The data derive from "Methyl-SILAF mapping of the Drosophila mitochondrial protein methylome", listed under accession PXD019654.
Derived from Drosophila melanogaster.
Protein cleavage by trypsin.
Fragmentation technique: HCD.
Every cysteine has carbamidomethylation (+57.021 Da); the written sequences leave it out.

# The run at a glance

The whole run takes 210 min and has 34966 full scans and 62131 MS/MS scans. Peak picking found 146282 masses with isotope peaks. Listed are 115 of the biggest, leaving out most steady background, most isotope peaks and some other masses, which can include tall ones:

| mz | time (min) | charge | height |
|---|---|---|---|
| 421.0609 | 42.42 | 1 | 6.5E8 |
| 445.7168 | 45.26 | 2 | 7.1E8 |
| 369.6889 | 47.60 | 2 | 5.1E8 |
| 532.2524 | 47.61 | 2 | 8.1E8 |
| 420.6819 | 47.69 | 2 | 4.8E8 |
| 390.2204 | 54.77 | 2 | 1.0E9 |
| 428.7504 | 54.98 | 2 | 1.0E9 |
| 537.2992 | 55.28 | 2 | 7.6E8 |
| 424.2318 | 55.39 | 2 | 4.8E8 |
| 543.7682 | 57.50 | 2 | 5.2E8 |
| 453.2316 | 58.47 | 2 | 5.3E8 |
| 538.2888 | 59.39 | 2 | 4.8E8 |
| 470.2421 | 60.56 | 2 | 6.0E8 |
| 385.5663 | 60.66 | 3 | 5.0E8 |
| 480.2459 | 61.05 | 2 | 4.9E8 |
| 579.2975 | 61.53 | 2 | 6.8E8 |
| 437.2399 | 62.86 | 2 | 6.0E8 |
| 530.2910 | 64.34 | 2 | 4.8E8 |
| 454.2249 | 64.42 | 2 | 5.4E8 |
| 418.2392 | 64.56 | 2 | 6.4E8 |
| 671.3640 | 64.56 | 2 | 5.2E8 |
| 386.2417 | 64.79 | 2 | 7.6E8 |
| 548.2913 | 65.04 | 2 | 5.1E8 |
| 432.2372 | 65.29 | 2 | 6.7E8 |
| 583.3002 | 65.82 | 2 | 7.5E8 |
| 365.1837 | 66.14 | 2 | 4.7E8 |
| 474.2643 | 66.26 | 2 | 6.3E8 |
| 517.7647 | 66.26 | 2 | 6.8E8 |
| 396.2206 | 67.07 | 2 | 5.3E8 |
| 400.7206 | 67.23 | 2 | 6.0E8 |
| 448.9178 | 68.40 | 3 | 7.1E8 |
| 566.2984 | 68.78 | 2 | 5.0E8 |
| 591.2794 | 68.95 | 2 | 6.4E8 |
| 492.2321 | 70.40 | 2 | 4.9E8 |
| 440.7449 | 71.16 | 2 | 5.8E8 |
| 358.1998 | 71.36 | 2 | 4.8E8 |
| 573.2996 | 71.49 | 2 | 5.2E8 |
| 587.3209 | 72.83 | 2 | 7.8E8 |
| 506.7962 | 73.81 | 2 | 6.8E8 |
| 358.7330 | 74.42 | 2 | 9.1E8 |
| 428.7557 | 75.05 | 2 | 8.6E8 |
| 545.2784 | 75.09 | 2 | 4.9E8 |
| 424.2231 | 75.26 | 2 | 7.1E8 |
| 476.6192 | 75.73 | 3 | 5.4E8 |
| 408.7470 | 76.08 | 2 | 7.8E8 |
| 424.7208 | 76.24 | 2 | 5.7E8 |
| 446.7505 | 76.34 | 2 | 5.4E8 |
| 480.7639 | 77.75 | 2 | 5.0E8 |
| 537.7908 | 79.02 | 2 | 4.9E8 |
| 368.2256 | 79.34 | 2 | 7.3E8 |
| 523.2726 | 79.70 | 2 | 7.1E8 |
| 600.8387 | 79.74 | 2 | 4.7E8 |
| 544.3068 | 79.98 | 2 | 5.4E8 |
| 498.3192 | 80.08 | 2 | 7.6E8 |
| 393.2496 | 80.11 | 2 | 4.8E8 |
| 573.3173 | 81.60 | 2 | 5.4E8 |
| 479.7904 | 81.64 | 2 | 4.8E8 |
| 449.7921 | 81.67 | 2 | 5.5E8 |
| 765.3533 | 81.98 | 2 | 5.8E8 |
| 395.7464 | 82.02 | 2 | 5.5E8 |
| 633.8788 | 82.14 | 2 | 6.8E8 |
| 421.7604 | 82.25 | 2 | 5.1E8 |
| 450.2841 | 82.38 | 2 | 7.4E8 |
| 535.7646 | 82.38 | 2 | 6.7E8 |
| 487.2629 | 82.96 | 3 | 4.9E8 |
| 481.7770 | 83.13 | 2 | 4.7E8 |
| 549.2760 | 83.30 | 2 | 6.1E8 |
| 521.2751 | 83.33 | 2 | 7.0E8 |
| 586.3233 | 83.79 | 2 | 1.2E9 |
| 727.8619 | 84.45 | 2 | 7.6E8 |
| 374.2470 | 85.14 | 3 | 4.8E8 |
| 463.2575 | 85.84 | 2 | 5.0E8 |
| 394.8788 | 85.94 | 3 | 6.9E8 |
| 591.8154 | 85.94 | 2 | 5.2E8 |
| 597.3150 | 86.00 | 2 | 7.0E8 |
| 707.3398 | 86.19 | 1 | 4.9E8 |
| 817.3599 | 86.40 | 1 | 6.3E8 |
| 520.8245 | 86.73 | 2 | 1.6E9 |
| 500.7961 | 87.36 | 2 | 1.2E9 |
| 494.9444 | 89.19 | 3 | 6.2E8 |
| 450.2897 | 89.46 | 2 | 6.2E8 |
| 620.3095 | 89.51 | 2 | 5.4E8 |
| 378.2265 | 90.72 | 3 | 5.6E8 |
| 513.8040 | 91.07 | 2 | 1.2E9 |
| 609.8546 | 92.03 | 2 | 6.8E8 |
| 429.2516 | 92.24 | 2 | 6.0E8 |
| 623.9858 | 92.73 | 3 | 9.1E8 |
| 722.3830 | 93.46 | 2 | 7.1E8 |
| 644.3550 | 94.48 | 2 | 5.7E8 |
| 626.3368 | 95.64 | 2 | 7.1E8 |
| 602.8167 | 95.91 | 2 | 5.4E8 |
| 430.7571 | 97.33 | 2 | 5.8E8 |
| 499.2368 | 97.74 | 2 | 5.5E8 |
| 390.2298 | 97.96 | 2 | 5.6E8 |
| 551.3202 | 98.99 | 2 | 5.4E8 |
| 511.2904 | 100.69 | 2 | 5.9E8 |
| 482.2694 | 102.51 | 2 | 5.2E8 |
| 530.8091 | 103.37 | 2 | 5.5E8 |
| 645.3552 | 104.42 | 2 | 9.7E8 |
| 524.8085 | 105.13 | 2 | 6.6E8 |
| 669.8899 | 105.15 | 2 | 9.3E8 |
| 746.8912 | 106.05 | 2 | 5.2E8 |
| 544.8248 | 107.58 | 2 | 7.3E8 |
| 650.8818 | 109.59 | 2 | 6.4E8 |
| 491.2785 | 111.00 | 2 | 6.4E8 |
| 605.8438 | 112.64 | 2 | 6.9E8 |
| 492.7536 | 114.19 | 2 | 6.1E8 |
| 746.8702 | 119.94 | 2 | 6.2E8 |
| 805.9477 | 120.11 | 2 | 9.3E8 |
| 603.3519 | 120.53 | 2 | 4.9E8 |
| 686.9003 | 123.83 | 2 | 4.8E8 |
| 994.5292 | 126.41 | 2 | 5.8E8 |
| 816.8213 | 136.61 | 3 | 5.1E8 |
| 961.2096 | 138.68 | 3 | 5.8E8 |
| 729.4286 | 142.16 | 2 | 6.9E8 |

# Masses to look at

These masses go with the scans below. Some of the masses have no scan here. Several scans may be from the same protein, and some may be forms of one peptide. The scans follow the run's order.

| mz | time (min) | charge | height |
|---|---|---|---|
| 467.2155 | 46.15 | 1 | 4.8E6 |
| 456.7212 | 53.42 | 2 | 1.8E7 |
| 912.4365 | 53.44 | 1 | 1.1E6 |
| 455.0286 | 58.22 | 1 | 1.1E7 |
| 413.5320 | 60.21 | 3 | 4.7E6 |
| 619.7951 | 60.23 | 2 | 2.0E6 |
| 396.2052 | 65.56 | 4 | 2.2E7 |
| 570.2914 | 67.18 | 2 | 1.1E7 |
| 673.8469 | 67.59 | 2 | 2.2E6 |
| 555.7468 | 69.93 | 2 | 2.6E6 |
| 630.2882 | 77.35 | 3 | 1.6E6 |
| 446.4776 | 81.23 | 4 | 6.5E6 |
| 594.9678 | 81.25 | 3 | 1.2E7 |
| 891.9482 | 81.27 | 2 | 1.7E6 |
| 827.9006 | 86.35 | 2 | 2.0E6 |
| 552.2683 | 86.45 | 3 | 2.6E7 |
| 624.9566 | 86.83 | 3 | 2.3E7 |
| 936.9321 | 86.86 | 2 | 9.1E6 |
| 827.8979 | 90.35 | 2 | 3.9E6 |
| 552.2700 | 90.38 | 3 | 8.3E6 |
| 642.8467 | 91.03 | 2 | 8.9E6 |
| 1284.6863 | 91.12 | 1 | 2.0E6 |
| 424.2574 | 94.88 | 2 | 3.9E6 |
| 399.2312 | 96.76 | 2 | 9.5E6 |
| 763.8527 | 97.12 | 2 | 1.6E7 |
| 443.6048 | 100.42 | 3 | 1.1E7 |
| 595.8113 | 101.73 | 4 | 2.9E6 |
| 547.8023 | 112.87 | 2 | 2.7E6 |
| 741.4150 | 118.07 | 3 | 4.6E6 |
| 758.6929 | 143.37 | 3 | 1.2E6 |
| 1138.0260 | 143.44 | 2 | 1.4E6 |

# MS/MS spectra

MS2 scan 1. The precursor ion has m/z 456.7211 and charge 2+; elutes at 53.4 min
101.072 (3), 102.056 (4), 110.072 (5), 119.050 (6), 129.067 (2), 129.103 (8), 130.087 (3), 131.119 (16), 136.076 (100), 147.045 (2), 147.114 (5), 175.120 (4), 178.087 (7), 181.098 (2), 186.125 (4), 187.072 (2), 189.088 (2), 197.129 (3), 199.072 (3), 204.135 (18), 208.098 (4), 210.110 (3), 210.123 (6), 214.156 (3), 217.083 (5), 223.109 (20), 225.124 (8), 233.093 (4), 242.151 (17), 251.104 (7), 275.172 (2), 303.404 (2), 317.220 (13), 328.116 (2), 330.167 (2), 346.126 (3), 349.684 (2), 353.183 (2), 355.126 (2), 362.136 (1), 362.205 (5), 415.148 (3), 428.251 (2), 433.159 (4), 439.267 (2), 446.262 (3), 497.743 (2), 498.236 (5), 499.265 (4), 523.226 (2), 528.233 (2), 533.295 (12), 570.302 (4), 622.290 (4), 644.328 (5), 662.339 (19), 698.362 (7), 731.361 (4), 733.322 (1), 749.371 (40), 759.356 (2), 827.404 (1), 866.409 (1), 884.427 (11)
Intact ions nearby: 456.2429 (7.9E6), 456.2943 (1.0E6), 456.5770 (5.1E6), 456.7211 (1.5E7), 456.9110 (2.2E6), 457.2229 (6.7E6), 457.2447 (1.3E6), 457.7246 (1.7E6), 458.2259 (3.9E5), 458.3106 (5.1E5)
Matched peaks:
- y1 +K, 147.114
- y2 +G, 204.135
- y3 +L, 317.220
- y4 +E, 446.262
- y5 +S, 533.295
- y6 +E, 662.339
- y7 +S, 749.371
- b2 +YS, 251.104
- y1-H2O, 129.103
- y1-NH3, 130.087
- y2-H2O, 186.125
- y4-H2O, 428.251
- y6-H2O, 644.328
- y7-H2O, 731.361
- b2-H2O, 233.093
- b3-H2O, 362.136
- a2, 223.109
- int SE-CO, 189.088
- int SE-H2O, 199.072
- int SE, 217.083
- int ESE-H2O, 328.116
- int SEL, 330.167
- int ESE, 346.126
- int SESE, 433.159
- E immonium, 102.056
- Y immonium, 136.076
Candidate sequences:
* YSESELGK (0.99)

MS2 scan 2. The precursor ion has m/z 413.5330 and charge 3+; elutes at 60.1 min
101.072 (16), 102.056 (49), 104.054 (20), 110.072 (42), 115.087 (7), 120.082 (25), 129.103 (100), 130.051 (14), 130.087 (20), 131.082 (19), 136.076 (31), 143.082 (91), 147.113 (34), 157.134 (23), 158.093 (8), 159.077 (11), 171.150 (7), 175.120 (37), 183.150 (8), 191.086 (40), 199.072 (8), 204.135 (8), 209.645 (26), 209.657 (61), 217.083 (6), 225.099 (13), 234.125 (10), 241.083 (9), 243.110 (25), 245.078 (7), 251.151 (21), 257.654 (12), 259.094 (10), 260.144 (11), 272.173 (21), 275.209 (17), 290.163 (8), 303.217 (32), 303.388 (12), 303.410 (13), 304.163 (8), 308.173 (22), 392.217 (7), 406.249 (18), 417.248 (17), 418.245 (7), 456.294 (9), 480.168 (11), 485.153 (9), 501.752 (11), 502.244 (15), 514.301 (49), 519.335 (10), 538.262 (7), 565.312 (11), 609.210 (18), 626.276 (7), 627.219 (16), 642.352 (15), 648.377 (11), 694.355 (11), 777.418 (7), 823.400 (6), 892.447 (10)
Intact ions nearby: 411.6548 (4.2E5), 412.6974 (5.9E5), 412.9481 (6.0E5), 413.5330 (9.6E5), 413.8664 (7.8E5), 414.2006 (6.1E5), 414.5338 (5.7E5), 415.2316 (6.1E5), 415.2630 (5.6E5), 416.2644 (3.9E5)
Matched peaks:
- y1 +K, 147.113
- y2 +K, 275.209
- y3 +M, 406.249
- y4 +L, 519.335
- y5 +E, 648.377
- y6 +E, 777.418
- y7 +D, 892.447
- y1-H2O, 129.103
- y1-NH3, 130.087
- y8-H2O^2, 501.752
- y8-NH3^2, 502.244
- a2, 191.086
- Q immonium, 101.072
- E immonium, 102.056
- M immonium, 104.054
Candidate sequences:
* SMQDEELMKK (0.99)

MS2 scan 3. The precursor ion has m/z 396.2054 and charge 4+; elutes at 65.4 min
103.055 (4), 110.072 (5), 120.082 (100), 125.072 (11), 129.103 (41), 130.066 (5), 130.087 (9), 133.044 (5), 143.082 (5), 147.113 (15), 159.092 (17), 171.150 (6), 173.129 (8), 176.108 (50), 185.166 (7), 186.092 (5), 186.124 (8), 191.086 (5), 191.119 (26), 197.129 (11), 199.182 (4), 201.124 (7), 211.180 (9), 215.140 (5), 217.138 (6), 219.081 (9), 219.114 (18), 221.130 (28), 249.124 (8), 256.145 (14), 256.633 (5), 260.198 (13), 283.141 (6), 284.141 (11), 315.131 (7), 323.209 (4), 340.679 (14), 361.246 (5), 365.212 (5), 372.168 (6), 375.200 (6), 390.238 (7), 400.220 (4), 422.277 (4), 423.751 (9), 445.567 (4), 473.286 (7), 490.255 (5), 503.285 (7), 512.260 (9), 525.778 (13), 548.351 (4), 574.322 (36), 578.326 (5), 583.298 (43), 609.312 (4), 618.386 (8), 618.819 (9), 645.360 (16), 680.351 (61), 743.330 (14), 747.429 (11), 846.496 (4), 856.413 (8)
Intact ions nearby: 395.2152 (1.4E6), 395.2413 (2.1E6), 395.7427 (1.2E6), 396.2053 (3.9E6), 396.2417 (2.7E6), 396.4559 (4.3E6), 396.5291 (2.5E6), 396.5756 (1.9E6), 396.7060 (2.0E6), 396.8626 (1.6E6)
Matched peaks:
- y1 +K, 147.113
- y5, 609.312
- b6, 743.330
- b6^2, 372.168
- b7 +I, 856.413
- y1-NH3, 130.087
Candidate sequences:
* RENNQTIDYADIK isolated at M+2 (0.50)

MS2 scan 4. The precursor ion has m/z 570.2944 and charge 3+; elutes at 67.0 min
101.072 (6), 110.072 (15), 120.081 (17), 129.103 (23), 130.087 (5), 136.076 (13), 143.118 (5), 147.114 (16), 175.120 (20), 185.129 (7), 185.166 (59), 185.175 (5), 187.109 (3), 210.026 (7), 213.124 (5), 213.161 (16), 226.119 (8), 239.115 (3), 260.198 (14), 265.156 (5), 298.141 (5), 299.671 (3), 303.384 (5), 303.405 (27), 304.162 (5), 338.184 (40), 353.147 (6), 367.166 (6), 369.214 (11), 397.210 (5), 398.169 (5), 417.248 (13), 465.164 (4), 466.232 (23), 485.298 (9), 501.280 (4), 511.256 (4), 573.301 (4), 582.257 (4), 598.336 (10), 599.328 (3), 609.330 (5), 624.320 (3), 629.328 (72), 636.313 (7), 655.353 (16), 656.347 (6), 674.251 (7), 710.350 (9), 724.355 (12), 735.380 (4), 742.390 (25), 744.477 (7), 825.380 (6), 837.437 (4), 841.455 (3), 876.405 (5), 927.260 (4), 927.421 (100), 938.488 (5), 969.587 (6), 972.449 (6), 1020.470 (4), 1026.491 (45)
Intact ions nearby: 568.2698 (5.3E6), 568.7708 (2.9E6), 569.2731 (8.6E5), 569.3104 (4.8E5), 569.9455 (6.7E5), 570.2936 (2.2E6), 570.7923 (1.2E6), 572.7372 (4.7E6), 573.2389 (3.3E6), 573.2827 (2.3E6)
Matched peaks:
- y1 +K, 147.114
- y2 +I, 260.198
- y5 +YAD, 609.330
- y6 +D, 724.355
- y7 +I, 837.437
- y8 +T, 938.488
- y1-H2O, 129.103
- y1-NH3, 130.087
- b5-H2O, 624.320
- Q immonium, 101.072
- Y immonium, 136.076
Candidate sequences:
* KRENNQTIDYADIK isolated at M+1 (0.50)
* KRENN(deam)QTIDYADIK (0.15)
* KREN(deam)NQTIDYADIK (0.15)
* KRENNQ(deam)TIDYADIK (0.05)

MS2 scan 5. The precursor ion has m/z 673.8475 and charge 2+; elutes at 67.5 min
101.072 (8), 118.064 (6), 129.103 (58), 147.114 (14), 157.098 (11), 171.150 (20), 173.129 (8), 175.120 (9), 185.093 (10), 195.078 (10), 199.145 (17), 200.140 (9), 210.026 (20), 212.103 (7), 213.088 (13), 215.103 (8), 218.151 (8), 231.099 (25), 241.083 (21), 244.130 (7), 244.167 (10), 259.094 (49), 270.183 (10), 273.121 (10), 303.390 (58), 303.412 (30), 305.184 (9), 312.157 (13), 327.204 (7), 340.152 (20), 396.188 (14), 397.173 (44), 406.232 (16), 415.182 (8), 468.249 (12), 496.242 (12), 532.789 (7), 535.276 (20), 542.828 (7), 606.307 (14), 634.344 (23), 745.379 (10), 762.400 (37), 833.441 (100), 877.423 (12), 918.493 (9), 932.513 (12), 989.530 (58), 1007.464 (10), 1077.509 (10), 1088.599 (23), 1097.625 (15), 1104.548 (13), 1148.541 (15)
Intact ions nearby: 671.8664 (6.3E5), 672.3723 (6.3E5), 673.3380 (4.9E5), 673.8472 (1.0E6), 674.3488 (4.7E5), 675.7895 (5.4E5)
Matched peaks:
- y1 +K, 147.114
- y3 +GT, 305.184
- y4 +T, 406.232
- y5 +E, 535.276
- y6 +V, 634.344
- y7 +Q, 762.400
- y8 +A, 833.441
- y9 +V, 932.513
- y10 +G, 989.530
- y11 +V, 1088.599
- b2 +EE, 259.094
- b4 +VG, 415.182
- y1-H2O, 129.103
- y7-NH3, 745.379
- b2-H2O, 241.083
- b3-H2O, 340.152
- b4-H2O, 397.173
- b5-H2O, 496.242
- a2, 231.099
- int VG, 157.098
- int VGVA, 327.204
- Q immonium, 101.072
Candidate sequences:
* EEVGVAQVETGTK (0.99)

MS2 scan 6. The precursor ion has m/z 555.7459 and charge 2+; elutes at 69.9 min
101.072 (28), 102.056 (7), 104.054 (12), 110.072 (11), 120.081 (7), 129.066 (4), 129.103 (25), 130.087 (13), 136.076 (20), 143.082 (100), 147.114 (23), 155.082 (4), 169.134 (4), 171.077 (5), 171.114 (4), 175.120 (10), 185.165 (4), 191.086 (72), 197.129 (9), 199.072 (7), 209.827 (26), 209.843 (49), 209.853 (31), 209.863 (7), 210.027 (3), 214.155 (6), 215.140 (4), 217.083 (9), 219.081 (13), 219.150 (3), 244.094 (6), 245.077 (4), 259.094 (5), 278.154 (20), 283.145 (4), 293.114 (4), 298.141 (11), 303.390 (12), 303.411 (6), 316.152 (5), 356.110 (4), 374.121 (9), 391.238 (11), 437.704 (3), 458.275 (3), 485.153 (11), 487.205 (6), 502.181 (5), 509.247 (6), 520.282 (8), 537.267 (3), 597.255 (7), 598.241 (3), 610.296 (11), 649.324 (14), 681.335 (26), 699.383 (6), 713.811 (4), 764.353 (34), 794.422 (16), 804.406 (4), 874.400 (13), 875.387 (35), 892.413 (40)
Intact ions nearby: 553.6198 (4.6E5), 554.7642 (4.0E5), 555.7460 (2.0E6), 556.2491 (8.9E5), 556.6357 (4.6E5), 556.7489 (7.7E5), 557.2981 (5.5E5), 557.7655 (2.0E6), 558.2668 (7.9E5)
Against scan 2, this peptide measures about 128.10 Da lighter. Shared peaks include scan 2's y1. Moved by the same mass: scan 2's y3 to 278.154 (y2 here), y4 to 391.238 (y3 here), y5 to 520.282 (y4 here), y6 to 649.324 (y5 here), y7 to 764.353 (y6 here).
Matched peaks:
- y1 +K, 147.114
- y2 +M, 278.154
- y3 +L, 391.238
- y4 +E, 520.282
- y5 +E, 649.324
- y6 +D, 764.353
- y7 +Q, 892.413
- b2 +SM, 219.081
- y1-H2O, 129.103
- y1-NH3, 130.087
- y7-H2O, 874.400
- y7-NH3, 875.387
- y7-H2O^2, 437.704
- a2, 191.086
- int DEE-H2O, 356.110
- int DEE, 374.121
- int DEEL, 487.205
- int QDEE, 502.181
- Q immonium, 101.072
- E immonium, 102.056
- M immonium, 104.054
Candidate sequences:
* SMQDEELMK (0.99)

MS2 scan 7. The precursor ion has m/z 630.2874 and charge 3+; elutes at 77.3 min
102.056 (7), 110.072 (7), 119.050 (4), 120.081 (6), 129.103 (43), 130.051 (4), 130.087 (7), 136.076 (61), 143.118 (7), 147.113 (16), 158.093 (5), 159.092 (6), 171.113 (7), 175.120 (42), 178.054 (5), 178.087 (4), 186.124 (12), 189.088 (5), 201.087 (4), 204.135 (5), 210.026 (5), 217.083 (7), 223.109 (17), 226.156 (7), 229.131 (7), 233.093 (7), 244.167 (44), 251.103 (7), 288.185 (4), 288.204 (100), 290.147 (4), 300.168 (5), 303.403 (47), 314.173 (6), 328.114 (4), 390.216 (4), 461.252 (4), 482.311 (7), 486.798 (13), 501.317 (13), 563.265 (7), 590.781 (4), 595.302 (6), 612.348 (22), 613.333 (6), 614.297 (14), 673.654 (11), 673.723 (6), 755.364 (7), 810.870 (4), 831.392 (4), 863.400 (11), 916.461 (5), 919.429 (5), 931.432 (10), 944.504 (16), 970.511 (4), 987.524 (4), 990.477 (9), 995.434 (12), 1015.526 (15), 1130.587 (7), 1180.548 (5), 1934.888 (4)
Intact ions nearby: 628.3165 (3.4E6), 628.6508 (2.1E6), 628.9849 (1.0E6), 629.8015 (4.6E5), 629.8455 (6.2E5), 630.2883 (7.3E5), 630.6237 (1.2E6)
Matched peaks:
- y1 +R, 175.120
- y2 +D, 290.147
- y4 +CI, 563.265
- y8, 995.434
- y10 +GK, 1180.548
- y10^2, 590.781
- y13^2 +SEL, 755.364
- y15^2 +SE, 863.400
- b2 +YS, 251.103
- y1-NH3, 158.093
- y8-CH4SO, 931.432
- y14-H2O^2, 810.870
- b2-H2O, 233.093
- a2, 223.109
- E immonium, 102.056
- Y immonium, 136.076
Candidate sequences:
* YSESELGKGEM(ox)VCIDR (0.99)

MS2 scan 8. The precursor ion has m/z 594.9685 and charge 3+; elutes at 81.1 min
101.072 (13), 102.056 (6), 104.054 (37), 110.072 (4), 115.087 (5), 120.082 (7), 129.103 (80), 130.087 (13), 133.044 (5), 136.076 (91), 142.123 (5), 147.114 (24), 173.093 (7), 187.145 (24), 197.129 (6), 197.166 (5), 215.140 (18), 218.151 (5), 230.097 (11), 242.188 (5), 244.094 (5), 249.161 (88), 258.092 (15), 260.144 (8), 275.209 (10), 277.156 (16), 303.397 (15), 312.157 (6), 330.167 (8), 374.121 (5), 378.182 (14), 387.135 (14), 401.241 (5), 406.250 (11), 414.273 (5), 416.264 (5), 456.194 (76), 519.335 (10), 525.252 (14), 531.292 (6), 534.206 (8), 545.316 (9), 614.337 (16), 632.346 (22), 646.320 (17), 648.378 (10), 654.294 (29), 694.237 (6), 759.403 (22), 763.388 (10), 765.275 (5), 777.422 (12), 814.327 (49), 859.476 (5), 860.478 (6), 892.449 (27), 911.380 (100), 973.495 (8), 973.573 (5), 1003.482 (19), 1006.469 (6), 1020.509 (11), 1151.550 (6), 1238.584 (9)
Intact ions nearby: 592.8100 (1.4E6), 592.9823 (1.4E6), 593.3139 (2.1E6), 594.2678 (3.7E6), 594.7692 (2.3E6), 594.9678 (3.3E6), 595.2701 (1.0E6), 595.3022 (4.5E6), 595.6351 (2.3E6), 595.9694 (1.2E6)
Relative to scan 2, the neutral mass is about 544.31 Da heavier. The peaks in common include that scan's y1, y2, y3, y4, y5, y6 and y7.
Matched peaks:
- y1 +K, 147.114
- y2 +K, 275.209
- y3 +M, 406.250
- y4 +L, 519.335
- y5 +E, 648.378
- y6 +E, 777.422
- y7 +D, 892.449
- y8 +Q, 1020.509
- y9 +M, 1151.550
- y10 +S, 1238.584
- b2 +KL, 242.188
- b4 +TA, 414.273
- b5 +M, 545.316
- b6 +S, 632.346
- b7 +M, 763.388
- b9 +QD, 1006.469
- y1-H2O, 129.103
- y1-NH3, 130.087
- y8-NH3, 1003.482
- b6-H2O, 614.337
- int DEE, 374.121
- Q immonium, 101.072
- E immonium, 102.056
- M immonium, 104.054
Candidate sequences:
* KLTAMSMQDEELMKK (0.99)
Probably co-isolated: LYPCEFCAK, charge 2, m/z 594.27; its peaks: y2 218.151, b2 277.156, y3 378.182, y4 525.252, y5 654.294, y6 814.327, y7 911.380

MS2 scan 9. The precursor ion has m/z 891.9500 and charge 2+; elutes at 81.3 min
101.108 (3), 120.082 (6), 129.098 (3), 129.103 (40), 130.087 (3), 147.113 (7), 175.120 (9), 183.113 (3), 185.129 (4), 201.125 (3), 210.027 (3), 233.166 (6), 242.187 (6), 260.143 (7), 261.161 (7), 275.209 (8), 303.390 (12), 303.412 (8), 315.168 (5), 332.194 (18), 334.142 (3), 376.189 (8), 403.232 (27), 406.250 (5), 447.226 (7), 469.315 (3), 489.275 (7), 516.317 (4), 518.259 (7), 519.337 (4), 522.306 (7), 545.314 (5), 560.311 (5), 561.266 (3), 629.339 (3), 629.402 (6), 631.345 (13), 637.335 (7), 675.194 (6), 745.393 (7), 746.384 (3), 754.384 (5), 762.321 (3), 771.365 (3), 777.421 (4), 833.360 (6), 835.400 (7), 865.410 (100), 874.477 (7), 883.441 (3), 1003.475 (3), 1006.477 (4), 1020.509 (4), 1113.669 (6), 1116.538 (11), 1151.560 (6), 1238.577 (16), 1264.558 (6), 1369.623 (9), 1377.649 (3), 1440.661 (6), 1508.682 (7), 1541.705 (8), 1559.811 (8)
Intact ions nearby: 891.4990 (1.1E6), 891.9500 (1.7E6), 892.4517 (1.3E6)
Same neutral mass as scan 8, at another charge and at about the same time. The peaks in common include that scan's y1, y2, y3, y4, y6, y8, y9 and y10.
Matched peaks:
- y1 +K, 147.113
- y2 +K, 275.209
- y3 +M, 406.250
- y4 +L, 519.337
- y6 +EE, 777.421
- y8 +QD, 1020.509
- y9 +M, 1151.560
- y10 +S, 1238.577
- y11 +M, 1369.623
- y12 +A, 1440.661
- y13 +T, 1541.705
- y13^2, 771.365
- b2 +KL, 242.187
- b5 +TAM, 545.314
- b9, 1006.477
- b11 +EE, 1264.558
- b12 +L, 1377.649
- b13 +M, 1508.682
- y1-H2O, 129.103
- y1-NH3, 130.087
- y5-NH3, 631.345
- y8-NH3, 1003.475
- a1, 101.108
- parent-NH3^2, 883.441
Candidate sequences:
* KLTAMSMQDEELMKK (0.99)

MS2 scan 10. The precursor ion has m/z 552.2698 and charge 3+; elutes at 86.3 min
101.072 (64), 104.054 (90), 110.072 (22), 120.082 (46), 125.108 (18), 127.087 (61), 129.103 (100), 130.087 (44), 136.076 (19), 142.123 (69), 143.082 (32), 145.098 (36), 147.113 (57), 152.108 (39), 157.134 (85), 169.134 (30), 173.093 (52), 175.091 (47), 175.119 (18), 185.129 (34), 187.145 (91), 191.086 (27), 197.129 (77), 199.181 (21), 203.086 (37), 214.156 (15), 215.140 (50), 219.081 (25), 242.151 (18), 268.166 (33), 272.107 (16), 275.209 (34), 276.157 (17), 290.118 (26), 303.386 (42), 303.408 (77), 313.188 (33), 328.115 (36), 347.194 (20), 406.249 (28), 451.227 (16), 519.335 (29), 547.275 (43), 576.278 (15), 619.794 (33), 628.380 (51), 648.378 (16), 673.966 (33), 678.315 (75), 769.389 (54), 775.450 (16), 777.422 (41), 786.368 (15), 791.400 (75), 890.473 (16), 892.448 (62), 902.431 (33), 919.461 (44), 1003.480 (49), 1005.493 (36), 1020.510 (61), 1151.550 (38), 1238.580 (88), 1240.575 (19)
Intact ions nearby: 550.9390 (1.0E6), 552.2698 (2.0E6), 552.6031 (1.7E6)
Compared with scan 8, the neutral mass is about 128.10 Da lighter. Recurring here: that scan's y3, y4, y5, y6, y7, y8, y9 and y10.
Matched peaks:
- y1 +K, 147.113
- y2 +K, 275.209
- y3 +M, 406.249
- y4 +L, 519.335
- y5 +E, 648.378
- y6 +E, 777.422
- y7 +D, 892.448
- y8 +Q, 1020.510
- y9 +M, 1151.550
- y9^2, 576.278
- y10 +S, 1238.580
- y10^2, 619.794
- b2 +LT, 215.140
- y1-H2O, 129.103
- y1-NH3, 130.087
- y8-NH3, 1003.480
- b2-H2O, 197.129
- b3-H2O, 268.166
- a2, 187.145
- int AMS-H2O, 272.107
- int AMS, 290.118
- Q immonium, 101.072
- M immonium, 104.054
Candidate sequences:
* LTAMSMQDEELMKK (0.99)

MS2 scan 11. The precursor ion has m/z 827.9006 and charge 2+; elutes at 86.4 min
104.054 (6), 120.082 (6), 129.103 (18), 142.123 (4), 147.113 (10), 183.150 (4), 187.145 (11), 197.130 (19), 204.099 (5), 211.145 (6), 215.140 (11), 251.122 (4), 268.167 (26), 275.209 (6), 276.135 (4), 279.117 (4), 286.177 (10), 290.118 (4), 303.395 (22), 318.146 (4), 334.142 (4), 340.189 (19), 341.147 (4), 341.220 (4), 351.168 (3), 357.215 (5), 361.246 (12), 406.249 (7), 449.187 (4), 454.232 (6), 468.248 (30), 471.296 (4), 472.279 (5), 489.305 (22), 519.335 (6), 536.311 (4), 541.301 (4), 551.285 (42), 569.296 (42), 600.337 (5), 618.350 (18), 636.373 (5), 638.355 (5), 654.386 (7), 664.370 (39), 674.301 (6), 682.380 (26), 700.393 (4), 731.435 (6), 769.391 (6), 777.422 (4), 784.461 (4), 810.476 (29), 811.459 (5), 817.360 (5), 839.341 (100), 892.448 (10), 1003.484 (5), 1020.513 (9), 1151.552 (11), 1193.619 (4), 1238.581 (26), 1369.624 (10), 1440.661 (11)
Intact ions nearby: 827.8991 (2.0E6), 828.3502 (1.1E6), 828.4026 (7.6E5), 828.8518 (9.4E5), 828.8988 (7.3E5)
The same neutral mass as scan 10, in a different charge state and at about the same time. Recurring here: scan 10's y2, y3, y4, y6, y7, y8, y9 and y10.
Matched peaks:
- y1 +K, 147.113
- y2 +K, 275.209
- y3 +M, 406.249
- y4 +L, 519.335
- y6 +EE, 777.422
- y7 +D, 892.448
- y8 +Q, 1020.513
- y9 +M, 1151.552
- y10 +S, 1238.581
- y11 +M, 1369.624
- y12 +A, 1440.661
- b2 +LT, 215.140
- b3 +A, 286.177
- y1-H2O, 129.103
- y8-NH3, 1003.484
- b2-H2O, 197.130
- b3-H2O, 268.167
- a2, 187.145
- int AMS, 290.118
- M immonium, 104.054
Candidate sequences:
* LTAMSMQDEELMKK (0.99)

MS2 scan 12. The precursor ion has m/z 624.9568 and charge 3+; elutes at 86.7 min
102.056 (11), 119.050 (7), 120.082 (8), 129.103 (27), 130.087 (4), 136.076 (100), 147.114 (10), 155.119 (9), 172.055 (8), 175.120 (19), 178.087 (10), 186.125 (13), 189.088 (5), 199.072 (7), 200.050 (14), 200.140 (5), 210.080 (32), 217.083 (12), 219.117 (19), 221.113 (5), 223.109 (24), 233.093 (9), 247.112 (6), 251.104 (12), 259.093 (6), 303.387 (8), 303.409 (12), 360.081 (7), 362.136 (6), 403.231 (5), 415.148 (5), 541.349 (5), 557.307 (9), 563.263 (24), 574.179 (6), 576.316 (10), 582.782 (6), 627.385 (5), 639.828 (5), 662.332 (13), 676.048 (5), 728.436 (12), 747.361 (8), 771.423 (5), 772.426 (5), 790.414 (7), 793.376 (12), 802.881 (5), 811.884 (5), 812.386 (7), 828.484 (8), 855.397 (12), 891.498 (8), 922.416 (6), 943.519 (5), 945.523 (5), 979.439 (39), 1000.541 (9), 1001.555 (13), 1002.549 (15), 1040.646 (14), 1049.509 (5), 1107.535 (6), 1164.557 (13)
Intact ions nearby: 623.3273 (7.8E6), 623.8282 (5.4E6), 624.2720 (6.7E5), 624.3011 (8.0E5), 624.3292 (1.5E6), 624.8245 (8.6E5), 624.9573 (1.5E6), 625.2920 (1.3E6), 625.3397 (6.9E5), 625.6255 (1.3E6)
Relative to scan 7, this peptide measures about 15.99 Da lighter. Recurring here: scan 7's b2, y1 and y4. Shifted by that mass, divided by the ion's charge: scan 7's y8 to 979.439, y10 to 1164.557, y10^2 to 582.782, y13^2 to 747.361, y15^2 to 855.397.
Matched peaks:
- y1 +R, 175.120
- y3 +ID, 403.231
- y4 +C, 563.263
- y5 +V, 662.332
- y6 +M, 793.376
- y7 +E, 922.416
- y8 +G, 979.439
- y9 +K, 1107.535
- y10 +G, 1164.557
- y10^2, 582.782
- y13^2 +SEL, 747.361
- y14^2 +E, 811.884
- y15^2 +S, 855.397
- b2 +YS, 251.104
- y14-H2O^2, 802.881
- b2-H2O, 233.093
- b3-H2O, 362.136
- a2, 223.109
- int GK, 186.125
- int SE-CO, 189.088
- int SE-H2O, 199.072
- int SE, 217.083
- E immonium, 102.056
- Y immonium, 136.076
- y14^2 isotope, 812.386
Candidate sequences:
* YSESELGKGEMVCIDR (0.99)

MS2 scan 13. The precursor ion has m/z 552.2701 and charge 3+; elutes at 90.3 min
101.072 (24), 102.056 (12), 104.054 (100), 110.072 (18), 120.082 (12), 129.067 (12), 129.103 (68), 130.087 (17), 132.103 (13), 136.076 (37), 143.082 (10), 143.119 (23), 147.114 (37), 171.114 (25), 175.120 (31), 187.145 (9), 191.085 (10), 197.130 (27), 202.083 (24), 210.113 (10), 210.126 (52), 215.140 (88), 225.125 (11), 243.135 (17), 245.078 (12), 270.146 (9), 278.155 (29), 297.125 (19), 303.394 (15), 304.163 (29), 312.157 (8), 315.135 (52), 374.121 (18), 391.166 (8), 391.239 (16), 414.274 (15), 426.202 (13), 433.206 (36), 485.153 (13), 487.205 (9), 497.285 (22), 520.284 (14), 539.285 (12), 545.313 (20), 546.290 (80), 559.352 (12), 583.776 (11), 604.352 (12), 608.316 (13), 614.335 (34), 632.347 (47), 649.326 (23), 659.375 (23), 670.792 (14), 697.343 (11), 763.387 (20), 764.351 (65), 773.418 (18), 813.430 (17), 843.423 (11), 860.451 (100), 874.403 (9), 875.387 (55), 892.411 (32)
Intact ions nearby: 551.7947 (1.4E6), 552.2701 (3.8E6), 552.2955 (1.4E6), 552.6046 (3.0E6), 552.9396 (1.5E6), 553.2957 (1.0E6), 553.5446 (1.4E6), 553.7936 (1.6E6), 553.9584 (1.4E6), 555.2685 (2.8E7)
Compared with scan 8, this peptide measures about 128.10 Da lighter. The peaks in common include that scan's b4, b5, b6, b7 and y1. Shifted by that mass: that scan's y3 to 278.155 (y2 here), y4 to 391.239 (y3 here), y5 to 520.284 (y4 here), y6 to 649.326 (y5 here), y7 to 764.351 (y6 here).
Matched peaks:
- y1 +K, 147.114
- y2 +M, 278.155
- y3 +L, 391.239
- y4 +E, 520.284
- y5 +E, 649.326
- y6 +D, 764.351
- y7 +Q, 892.411
- b4, 414.274
- b5 +M, 545.313
- b6 +S, 632.347
- b7 +M, 763.387
- y1-H2O, 129.103
- y1-NH3, 130.087
- y7-NH3, 875.387
- b6-H2O, 614.335
- a6, 604.352
- int DEE, 374.121
- int TAMS, 391.166
- int DEEL, 487.205
- Q immonium, 101.072
- E immonium, 102.056
- M immonium, 104.054
Candidate sequences:
* KLTAMSMQDEELMK (0.99)

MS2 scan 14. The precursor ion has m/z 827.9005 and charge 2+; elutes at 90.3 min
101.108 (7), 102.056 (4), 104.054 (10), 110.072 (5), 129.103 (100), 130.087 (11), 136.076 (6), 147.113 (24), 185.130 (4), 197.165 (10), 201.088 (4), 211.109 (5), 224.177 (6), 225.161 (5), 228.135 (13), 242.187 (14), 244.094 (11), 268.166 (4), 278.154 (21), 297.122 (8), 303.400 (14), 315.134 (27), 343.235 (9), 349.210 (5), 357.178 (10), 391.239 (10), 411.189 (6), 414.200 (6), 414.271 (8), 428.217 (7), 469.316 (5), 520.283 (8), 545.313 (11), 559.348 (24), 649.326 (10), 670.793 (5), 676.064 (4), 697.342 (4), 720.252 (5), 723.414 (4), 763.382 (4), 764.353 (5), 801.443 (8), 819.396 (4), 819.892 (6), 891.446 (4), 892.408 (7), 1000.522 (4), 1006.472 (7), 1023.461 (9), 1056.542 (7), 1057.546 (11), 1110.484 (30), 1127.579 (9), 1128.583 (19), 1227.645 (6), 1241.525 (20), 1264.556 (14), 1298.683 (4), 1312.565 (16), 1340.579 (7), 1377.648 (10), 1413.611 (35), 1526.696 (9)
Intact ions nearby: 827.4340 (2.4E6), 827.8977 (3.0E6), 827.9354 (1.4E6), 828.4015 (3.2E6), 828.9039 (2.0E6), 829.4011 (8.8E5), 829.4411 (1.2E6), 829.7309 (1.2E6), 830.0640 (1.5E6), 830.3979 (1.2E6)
Same neutral mass as scan 13, in a different charge state and at about the same time. The peaks in common include that scan's b7, y1, y2, y3, y4, y5, y6 and y7.
Matched peaks:
- y1 +K, 147.113
- y2 +M, 278.154
- y3 +L, 391.239
- y4 +E, 520.283
- y5 +E, 649.326
- y6 +D, 764.353
- y7 +Q, 892.408
- y8 +M, 1023.461
- y9 +S, 1110.484
- y10 +M, 1241.525
- y11 +A, 1312.565
- y12 +T, 1413.611
- y13 +L, 1526.696
- b2 +KL, 242.187
- b3 +T, 343.235
- b4 +A, 414.271
- b5 +M, 545.313
- b7 +SM, 763.382
- b8 +Q, 891.446
- b9 +D, 1006.472
- b11 +EE, 1264.556
- b12 +L, 1377.648
- y1-H2O, 129.103
- y1-NH3, 130.087
- b2-H2O, 224.177
- b2-NH3, 225.161
- a1, 101.108
- int QD, 244.094
- E immonium, 102.056
- M immonium, 104.054
Candidate sequences:
* KLTAMSMQDEELMK (0.99)
Probably co-isolated: INEAVAGNYYPITTK, charge 2, m/z 827.44; its peaks: b2 228.135, y3 349.210, b3 357.178, b4 428.217, y5 559.348, y9 1056.542, y10 1127.579

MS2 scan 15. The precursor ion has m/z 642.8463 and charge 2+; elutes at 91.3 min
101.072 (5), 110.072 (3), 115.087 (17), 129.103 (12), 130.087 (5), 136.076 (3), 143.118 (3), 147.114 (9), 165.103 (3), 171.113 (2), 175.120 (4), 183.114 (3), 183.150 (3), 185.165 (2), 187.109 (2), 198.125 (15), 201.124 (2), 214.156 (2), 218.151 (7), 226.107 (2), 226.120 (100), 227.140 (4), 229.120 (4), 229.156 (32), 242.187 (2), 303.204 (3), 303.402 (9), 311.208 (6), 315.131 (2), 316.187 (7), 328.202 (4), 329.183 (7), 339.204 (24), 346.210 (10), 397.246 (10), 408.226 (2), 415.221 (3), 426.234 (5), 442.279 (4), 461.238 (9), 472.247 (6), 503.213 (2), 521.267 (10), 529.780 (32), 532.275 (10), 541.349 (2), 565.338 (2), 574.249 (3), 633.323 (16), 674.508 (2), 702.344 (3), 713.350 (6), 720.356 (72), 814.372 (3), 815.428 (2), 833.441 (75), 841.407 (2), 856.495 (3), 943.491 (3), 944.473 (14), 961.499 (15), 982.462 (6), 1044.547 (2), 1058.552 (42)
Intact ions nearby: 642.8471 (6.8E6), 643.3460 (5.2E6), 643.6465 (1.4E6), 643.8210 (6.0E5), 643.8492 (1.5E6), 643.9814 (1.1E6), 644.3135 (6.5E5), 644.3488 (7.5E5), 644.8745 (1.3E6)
Matched peaks:
- y1 +K, 147.114
- y2 +A, 218.151
- y3 +Q, 346.210
- y4 +D, 461.238
- y5 +A, 532.275
- y6 +T, 633.323
- y7 +S, 720.356
- y8 +I, 833.441
- y9 +Q, 961.499
- y10 +P, 1058.552
- y10^2, 529.780
- b2 +(ac)-AL, 227.140
- b5 +PQI, 565.338
- y1-H2O, 129.103
- y1-NH3, 130.087
- y2-NH3, 201.124
- y3-H2O, 328.202
- y3-NH3, 329.183
- y7-H2O, 702.344
- y8-H2O, 815.428
- y9-H2O, 943.491
- y9-NH3, 944.473
- y9-H2O^2, 472.247
- y10-NH3^2, 521.267
- int PQ-CO, 198.125
- int PQ, 226.120
- int ADQ, 315.131
- int LPQ, 339.204
- int PQIS, 426.234
- Q immonium, 101.072
Candidate sequences:
* (ac)-ALPQISTADQAK (0.99)

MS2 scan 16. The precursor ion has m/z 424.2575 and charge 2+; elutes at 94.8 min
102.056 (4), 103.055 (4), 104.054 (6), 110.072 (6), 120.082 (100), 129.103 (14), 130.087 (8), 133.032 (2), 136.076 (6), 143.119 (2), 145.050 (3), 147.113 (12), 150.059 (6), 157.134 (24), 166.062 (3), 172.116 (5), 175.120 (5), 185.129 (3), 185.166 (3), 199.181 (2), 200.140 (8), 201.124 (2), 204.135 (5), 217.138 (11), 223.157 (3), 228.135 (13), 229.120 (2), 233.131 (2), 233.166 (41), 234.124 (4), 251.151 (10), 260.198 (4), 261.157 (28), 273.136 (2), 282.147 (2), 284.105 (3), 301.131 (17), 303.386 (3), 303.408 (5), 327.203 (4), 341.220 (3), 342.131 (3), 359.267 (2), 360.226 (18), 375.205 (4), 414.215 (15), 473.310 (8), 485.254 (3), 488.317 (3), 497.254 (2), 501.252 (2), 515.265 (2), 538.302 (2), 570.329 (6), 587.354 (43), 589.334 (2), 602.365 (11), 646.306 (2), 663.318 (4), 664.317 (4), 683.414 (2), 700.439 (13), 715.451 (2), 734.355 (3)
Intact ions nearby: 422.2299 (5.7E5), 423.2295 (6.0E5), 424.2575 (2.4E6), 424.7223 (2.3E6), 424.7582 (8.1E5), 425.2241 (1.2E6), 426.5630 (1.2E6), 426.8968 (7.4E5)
Matched peaks:
- y1 +K, 147.113
- y2 +G, 204.135
- y4 +VG, 360.226
- y5 +L, 473.310
- y7 +LN, 700.439
- b3 +FLN, 375.205
- b5 +LV, 587.354
- y1-H2O, 129.103
- y1-NH3, 130.087
- y7-NH3, 683.414
- b5-NH3, 570.329
- a2, 233.166
- int LN-CO, 200.140
- int LN, 228.135
- int NLV, 327.203
- int LNL, 341.220
- F immonium, 120.082
Candidate sequences:
* FLNLVGGK (0.99)

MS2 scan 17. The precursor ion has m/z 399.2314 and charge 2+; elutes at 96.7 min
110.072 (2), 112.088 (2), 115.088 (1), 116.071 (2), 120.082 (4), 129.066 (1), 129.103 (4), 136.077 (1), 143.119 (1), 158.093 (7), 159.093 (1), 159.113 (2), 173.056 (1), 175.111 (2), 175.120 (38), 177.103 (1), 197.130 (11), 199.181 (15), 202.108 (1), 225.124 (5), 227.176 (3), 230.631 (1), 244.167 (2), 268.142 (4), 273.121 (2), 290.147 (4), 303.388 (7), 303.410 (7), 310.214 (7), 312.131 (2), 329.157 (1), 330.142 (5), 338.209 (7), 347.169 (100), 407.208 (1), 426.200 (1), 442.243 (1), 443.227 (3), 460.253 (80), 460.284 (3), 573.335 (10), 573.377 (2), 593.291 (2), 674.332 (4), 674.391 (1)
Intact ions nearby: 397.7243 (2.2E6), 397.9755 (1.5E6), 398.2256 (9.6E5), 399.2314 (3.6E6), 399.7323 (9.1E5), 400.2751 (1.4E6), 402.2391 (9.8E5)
Matched peaks:
- y1 +R, 175.120
- y4 +VEG, 460.253
- y4^2, 230.631
- y5 +I, 573.335
- b2 +(pyro)-QI, 225.124
- b3 +I, 338.209
- y1-NH3, 158.093
- y4-H2O, 442.243
- y4-NH3, 443.227
- a2, 197.130
- a3, 310.214
- int II-CO, 199.181
- int II, 227.176
- R-NH3 immonium, 112.088
Candidate sequences:
* (pyro)-QIIVEGR (0.70)

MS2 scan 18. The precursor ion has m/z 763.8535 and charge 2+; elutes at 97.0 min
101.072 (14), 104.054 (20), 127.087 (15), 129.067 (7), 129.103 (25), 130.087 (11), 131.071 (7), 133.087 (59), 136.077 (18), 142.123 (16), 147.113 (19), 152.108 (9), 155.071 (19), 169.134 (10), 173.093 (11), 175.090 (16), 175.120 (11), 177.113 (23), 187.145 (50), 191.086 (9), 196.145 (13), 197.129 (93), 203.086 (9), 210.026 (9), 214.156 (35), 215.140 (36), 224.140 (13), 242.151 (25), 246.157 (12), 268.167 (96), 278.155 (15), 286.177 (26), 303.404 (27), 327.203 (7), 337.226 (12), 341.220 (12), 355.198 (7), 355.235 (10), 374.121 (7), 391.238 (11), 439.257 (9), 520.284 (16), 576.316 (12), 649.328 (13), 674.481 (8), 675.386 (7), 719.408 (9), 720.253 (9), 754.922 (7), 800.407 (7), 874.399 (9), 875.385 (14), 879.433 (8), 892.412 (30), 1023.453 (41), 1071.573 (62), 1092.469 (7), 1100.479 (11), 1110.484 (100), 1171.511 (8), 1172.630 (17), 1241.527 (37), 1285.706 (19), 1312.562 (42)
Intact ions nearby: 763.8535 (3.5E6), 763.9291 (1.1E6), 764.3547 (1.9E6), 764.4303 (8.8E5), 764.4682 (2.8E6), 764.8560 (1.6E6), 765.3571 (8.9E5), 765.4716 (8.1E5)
Against scan 14, the neutral mass is about 128.09 Da lighter. Recurring here: scan 14's y3, y4, y5, y7, y8, y9, y10 and y11. Shifted by that mass: that scan's b3 to 215.140 (b2 here), b4 to 286.177 (b3 here).
Matched peaks:
- y1 +K, 147.113
- y2 +M, 278.155
- y3 +L, 391.238
- y4 +E, 520.284
- y5 +E, 649.328
- y7 +QD, 892.412
- y8 +M, 1023.453
- y9 +S, 1110.484
- y10 +M, 1241.527
- y11 +A, 1312.562
- b2 +LT, 215.140
- b3 +A, 286.177
- y1-H2O, 129.103
- y1-NH3, 130.087
- y7-H2O, 874.399
- y7-NH3, 875.385
- y9-H2O, 1092.469
- b2-H2O, 197.129
- b3-H2O, 268.167
- a2, 187.145
- int TA, 173.093
- int AM-CO, 175.090
- int AM, 203.086
- int DEE, 374.121
- Q immonium, 101.072
- M immonium, 104.054
Candidate sequences:
* LTAMSMQDEELMK (0.99)

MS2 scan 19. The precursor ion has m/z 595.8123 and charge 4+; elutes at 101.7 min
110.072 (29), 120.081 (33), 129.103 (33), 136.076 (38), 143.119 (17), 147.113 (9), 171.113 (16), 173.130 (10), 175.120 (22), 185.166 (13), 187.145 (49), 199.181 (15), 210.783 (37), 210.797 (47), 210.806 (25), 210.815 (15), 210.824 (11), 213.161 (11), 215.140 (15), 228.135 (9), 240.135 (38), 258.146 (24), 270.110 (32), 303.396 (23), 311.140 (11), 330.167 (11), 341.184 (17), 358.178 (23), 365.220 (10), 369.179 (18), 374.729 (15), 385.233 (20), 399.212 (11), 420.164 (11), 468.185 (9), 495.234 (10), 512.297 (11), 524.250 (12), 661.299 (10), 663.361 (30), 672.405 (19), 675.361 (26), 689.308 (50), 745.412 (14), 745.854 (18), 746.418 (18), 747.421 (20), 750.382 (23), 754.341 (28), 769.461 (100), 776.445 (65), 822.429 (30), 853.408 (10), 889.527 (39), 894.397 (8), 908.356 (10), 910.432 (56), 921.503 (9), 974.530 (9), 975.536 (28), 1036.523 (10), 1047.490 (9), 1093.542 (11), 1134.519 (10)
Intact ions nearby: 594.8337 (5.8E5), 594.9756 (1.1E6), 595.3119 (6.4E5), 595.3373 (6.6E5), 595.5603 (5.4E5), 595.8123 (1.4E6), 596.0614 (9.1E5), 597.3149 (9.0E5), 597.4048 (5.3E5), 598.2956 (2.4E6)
Matched peaks:
- y1 +R, 175.120
- y6, 754.341
- y7 +V, 853.408
- y8 +G, 910.432
- y9 +H, 1047.490
- y9^2, 524.250
- y10 +S, 1134.519
- y13^2 +GGE, 689.308
- y14^2 +I, 745.854
- b2 +GL, 171.113
- b3 +G, 228.135
- b7, 663.361
- b8 +L, 776.445
- b9 +I, 889.527
- a2, 143.119
- H immonium, 110.072
- Y immonium, 136.076
Candidate sequences:
* GLGAHNLLIIGGESHGVSEEAYR isolated at M+1 (0.99)

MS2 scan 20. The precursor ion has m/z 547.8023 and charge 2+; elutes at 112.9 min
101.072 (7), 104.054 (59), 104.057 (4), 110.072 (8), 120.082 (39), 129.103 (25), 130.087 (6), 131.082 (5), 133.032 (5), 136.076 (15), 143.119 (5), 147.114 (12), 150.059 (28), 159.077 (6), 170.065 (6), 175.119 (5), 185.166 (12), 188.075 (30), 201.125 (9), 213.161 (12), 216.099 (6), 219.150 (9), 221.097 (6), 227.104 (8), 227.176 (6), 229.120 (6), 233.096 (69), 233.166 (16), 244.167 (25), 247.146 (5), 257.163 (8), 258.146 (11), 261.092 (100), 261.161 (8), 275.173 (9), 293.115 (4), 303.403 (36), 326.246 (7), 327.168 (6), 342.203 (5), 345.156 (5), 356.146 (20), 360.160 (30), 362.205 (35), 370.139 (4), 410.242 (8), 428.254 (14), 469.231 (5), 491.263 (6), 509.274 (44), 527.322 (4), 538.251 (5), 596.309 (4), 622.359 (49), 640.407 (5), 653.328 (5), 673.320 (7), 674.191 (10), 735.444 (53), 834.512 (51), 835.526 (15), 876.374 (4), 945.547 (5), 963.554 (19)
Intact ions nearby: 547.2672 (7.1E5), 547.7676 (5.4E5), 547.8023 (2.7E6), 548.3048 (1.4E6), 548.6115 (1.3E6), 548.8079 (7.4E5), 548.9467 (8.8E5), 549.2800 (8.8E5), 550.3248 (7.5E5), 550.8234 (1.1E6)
Matched peaks:
- y1 +K, 147.114
- y2 +Q, 275.173
- y3 +S, 362.205
- y4 +F, 509.274
- y5 +L, 622.359
- y6 +L, 735.444
- y7 +V, 834.512
- y8 +E, 963.554
- b2 +ME, 261.092
- b3 +V, 360.160
- y1-H2O, 129.103
- y1-NH3, 130.087
- y2-H2O, 257.163
- y2-NH3, 258.146
- y4-H2O, 491.263
- y8-H2O, 945.547
- a2, 233.096
- int VL-CO, 185.166
- int EV-CO, 201.125
- int VL, 213.161
- int SQ, 216.099
- int LL, 227.176
- int EV, 229.120
- int LF-CO, 233.166
- int LF, 261.161
- int VLL, 326.246
- int EVL, 342.203
- Q immonium, 101.072
- M immonium, 104.054
- F immonium, 120.082
Candidate sequences:
* MEVLLFSQK (0.99)

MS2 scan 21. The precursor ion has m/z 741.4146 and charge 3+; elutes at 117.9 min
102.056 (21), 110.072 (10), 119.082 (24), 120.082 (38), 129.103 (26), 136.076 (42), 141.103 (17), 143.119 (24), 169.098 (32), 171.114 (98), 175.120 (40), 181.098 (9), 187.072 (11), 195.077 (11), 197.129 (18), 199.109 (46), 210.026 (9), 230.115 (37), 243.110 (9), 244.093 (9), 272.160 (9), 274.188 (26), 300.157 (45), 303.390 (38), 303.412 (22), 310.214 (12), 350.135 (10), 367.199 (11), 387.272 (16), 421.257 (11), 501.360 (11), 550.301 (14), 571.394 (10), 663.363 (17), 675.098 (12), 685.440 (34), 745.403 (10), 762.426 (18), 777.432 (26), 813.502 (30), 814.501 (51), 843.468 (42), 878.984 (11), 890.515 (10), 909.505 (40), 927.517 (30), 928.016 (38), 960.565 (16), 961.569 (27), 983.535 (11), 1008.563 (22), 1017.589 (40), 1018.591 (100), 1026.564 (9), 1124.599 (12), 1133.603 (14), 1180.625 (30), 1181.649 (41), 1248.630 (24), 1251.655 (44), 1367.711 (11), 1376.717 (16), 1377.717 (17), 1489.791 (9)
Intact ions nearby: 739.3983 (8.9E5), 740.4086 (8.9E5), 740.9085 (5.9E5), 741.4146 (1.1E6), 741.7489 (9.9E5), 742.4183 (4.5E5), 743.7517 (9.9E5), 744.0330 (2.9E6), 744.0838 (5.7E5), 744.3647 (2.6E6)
Matched peaks:
- y1 +R, 175.120
- y2 +V, 274.188
- y3 +F, 421.257
- y4 +E, 550.301
- y6 +NL, 777.432
- y7 +L, 890.515
- y9 +NE, 1133.603
- y10 +D, 1248.630
- y11 +K, 1376.717
- y12 +I, 1489.791
- y12^2, 745.403
- y14^2 +PV, 843.468
- y15^2 +A, 878.984
- y16^2 +P, 927.517
- y18^2 +PT, 1026.564
- b2 +VA, 171.114
- a2, 143.119
- int PVI, 310.214
- int APTP, 367.199
- E immonium, 102.056
- F immonium, 120.082
- y16^2 isotope, 928.016
- y11 isotope, 1377.717
Candidate sequences:
* VAPTPAPVIKDNELNLEFVR (0.99)
Probably co-isolated: LGEYGFQNALIVR, charge 2, m/z 740.41; its peaks: b3 300.157, y3 387.272, y5 571.394, y6 685.440, y7 813.502, y8 960.565, y9 1017.589

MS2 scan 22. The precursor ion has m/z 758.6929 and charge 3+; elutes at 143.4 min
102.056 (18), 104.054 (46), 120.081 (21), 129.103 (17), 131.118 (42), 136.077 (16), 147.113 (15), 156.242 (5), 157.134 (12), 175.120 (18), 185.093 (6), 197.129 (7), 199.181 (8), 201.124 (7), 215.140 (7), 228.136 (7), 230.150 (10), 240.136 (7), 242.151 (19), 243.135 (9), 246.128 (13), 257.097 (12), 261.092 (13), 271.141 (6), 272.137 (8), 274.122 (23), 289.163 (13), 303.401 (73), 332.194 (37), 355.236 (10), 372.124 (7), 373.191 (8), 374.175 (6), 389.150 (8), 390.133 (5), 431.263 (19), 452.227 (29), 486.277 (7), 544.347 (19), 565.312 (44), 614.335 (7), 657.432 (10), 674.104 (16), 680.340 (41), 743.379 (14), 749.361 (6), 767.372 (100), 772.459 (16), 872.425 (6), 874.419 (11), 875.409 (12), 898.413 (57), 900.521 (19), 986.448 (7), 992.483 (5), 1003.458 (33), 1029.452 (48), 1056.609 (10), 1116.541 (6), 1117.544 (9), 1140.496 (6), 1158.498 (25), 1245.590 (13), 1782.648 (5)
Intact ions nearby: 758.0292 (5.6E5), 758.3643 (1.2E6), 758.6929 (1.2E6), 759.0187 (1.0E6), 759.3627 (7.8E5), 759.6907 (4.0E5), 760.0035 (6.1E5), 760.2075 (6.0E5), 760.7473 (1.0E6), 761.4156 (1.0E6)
Matched peaks:
- y1 +R, 175.120
- y2 +N, 289.163
- y3 +Y, 452.227
- y4 +L, 565.312
- y5 +D, 680.340
- y6 +S, 767.372
- y7 +M, 898.413
- y8 +M, 1029.452
- y9 +E, 1158.498
- b2 +LQ, 242.151
- b3 +L, 355.236
- b4 +M, 486.277
- b5 +Q, 614.335
- b6 +E, 743.379
- b7 +M, 874.419
- b8 +E, 1003.458
- b9 +I, 1116.541
- b10 +E, 1245.590
- y2-NH3, 272.137
- y6-H2O, 749.361
- y9-H2O, 1140.496
- int EI-CO, 215.140
- int EI, 243.135
- int EM, 261.092
- int EME-H2O, 372.124
- int QLM, 373.191
- int MEI, 374.175
- int MQE, 389.150
- int EME, 390.133
- E immonium, 102.056
- M immonium, 104.054
- Y immonium, 136.077
Candidate sequences:
* LQLMQEMEIEMMSDLYNR (0.90)

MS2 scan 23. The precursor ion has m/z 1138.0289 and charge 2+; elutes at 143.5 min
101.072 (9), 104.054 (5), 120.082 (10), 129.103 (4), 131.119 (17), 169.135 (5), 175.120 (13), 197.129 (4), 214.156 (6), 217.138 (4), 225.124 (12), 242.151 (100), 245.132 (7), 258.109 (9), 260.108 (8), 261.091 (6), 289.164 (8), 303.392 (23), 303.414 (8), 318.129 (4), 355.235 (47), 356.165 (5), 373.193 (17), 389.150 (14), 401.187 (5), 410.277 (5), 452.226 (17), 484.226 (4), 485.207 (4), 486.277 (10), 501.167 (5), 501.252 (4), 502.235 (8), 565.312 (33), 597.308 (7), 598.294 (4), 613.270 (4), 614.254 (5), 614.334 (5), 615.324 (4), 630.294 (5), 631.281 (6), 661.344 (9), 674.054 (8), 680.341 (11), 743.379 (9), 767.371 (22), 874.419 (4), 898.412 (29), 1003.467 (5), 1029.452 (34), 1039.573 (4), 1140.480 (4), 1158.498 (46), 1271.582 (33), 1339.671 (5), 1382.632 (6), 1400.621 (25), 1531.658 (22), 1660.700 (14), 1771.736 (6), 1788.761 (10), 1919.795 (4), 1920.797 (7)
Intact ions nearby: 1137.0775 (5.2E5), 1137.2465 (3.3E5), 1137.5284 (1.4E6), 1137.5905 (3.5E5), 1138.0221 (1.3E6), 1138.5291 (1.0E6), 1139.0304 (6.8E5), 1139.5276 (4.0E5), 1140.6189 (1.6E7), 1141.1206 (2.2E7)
Matched peaks:
- y1 +R, 175.120
- y2 +N, 289.164
- y3 +Y, 452.226
- y4 +L, 565.312
- y5 +D, 680.341
- y6 +S, 767.371
- y7 +M, 898.412
- y8 +M, 1029.452
- y9 +E, 1158.498
- y10 +I, 1271.582
- y11 +E, 1400.621
- y12 +M, 1531.658
- y13 +E, 1660.700
- y14 +Q, 1788.761
- y15 +M, 1919.795
- b2 +LQ, 242.151
- b3 +L, 355.235
- b4 +M, 486.277
- b5 +Q, 614.334
- b6 +E, 743.379
- b7 +M, 874.419
- b8 +E, 1003.467
- y9-H2O, 1140.480
- y14-NH3, 1771.736
- b2-NH3, 225.124
- b5-NH3, 597.308
- a2, 214.156
- int LM-CO, 217.138
- int LM, 245.132
- int QE, 258.109
- int MQ, 260.108
- int EM, 261.091
- int QLM, 373.193
- int MQE, 389.150
- int QLMQ, 501.252
- int LMQE, 502.235
- Q immonium, 101.072
- M immonium, 104.054
- y15 isotope, 1920.797
Candidate sequences:
* LQLMQEMEIEMMSDLYNR isolated at M+1 (0.99)

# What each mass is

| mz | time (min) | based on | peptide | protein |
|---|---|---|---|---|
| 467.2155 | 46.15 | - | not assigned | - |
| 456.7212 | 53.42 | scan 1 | YSESELGK | Tim10 |
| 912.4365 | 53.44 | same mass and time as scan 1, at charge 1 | YSESELGK | Tim10 |
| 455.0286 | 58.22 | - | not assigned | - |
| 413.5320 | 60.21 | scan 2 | SMQDEELMKK | Tim10 |
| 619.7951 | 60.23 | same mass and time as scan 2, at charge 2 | SMQDEELMKK | Tim10 |
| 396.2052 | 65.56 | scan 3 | RENNQTIDYADIK isolated at M+2 (only a guess) | CG14100, if the peptide is right |
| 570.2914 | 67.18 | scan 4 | KRENNQTIDYADIK isolated at M+1 (uncertain) | CG14100 |
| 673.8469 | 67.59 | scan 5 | EEVGVAQVETGTK | CG14100 |
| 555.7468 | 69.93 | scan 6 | SMQDEELMK | Tim10 |
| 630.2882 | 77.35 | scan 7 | YSESELGKGEM(ox)VCIDR | Tim10 |
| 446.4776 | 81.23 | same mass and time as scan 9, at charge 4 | KLTAMSMQDEELMKK | Tim10 |
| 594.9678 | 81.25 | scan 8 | KLTAMSMQDEELMKK | Tim10 |
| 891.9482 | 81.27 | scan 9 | KLTAMSMQDEELMKK | Tim10 |
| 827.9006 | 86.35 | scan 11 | LTAMSMQDEELMKK | Tim10 |
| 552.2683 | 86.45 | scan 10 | LTAMSMQDEELMKK | Tim10 |
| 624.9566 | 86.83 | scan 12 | YSESELGKGEMVCIDR | Tim10 |
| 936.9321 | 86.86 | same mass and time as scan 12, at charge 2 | YSESELGKGEMVCIDR | Tim10 |
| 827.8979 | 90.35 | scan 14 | KLTAMSMQDEELMK | Tim10 |
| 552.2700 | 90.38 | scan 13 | KLTAMSMQDEELMK | Tim10 |
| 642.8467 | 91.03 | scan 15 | (ac)-ALPQISTADQAK | Tim10 |
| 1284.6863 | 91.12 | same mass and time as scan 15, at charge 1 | (ac)-ALPQISTADQAK | Tim10 |
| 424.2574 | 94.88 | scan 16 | FLNLVGGK | CG14100 |
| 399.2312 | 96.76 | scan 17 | (pyro)-QIIVEGR (uncertain) | CG14100, if the peptide is right |
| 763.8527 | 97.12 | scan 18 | LTAMSMQDEELMK | Tim10 |
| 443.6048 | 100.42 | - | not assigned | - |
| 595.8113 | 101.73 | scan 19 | GLGAHNLLIIGGESHGVSEEAYR isolated at M+1 | CG14100 |
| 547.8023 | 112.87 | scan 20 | MEVLLFSQK | CG14100 |
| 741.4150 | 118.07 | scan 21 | VAPTPAPVIKDNELNLEFVR | CG14100 |
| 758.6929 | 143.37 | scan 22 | LQLMQEMEIEMMSDLYNR | Tim10 |
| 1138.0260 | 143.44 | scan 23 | LQLMQEMEIEMMSDLYNR isolated at M+1 | Tim10 |

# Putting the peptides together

- Scans 1, 2, 6, 7, 8, 9, 10, 11, 12, 13, 14, 15, 18, 22 and 23: 10 peptides of Mitochondrial import inner membrane translocase subunit Tim10 (Tim10, Q9W2D6). These scans cover residues 2-31, 45-60 and 75-89 of its 92 residues.
- Scans 4, 5, 16, 19, 20 and 21: 6 peptides of rRNA methyltransferase 3, mitochondrial (CG14100, Q9VW14). These scans cover residues 94-113, 158-166, 174-186 and 323-367 of its 407 residues. Scans 3 and 17 may belong here too.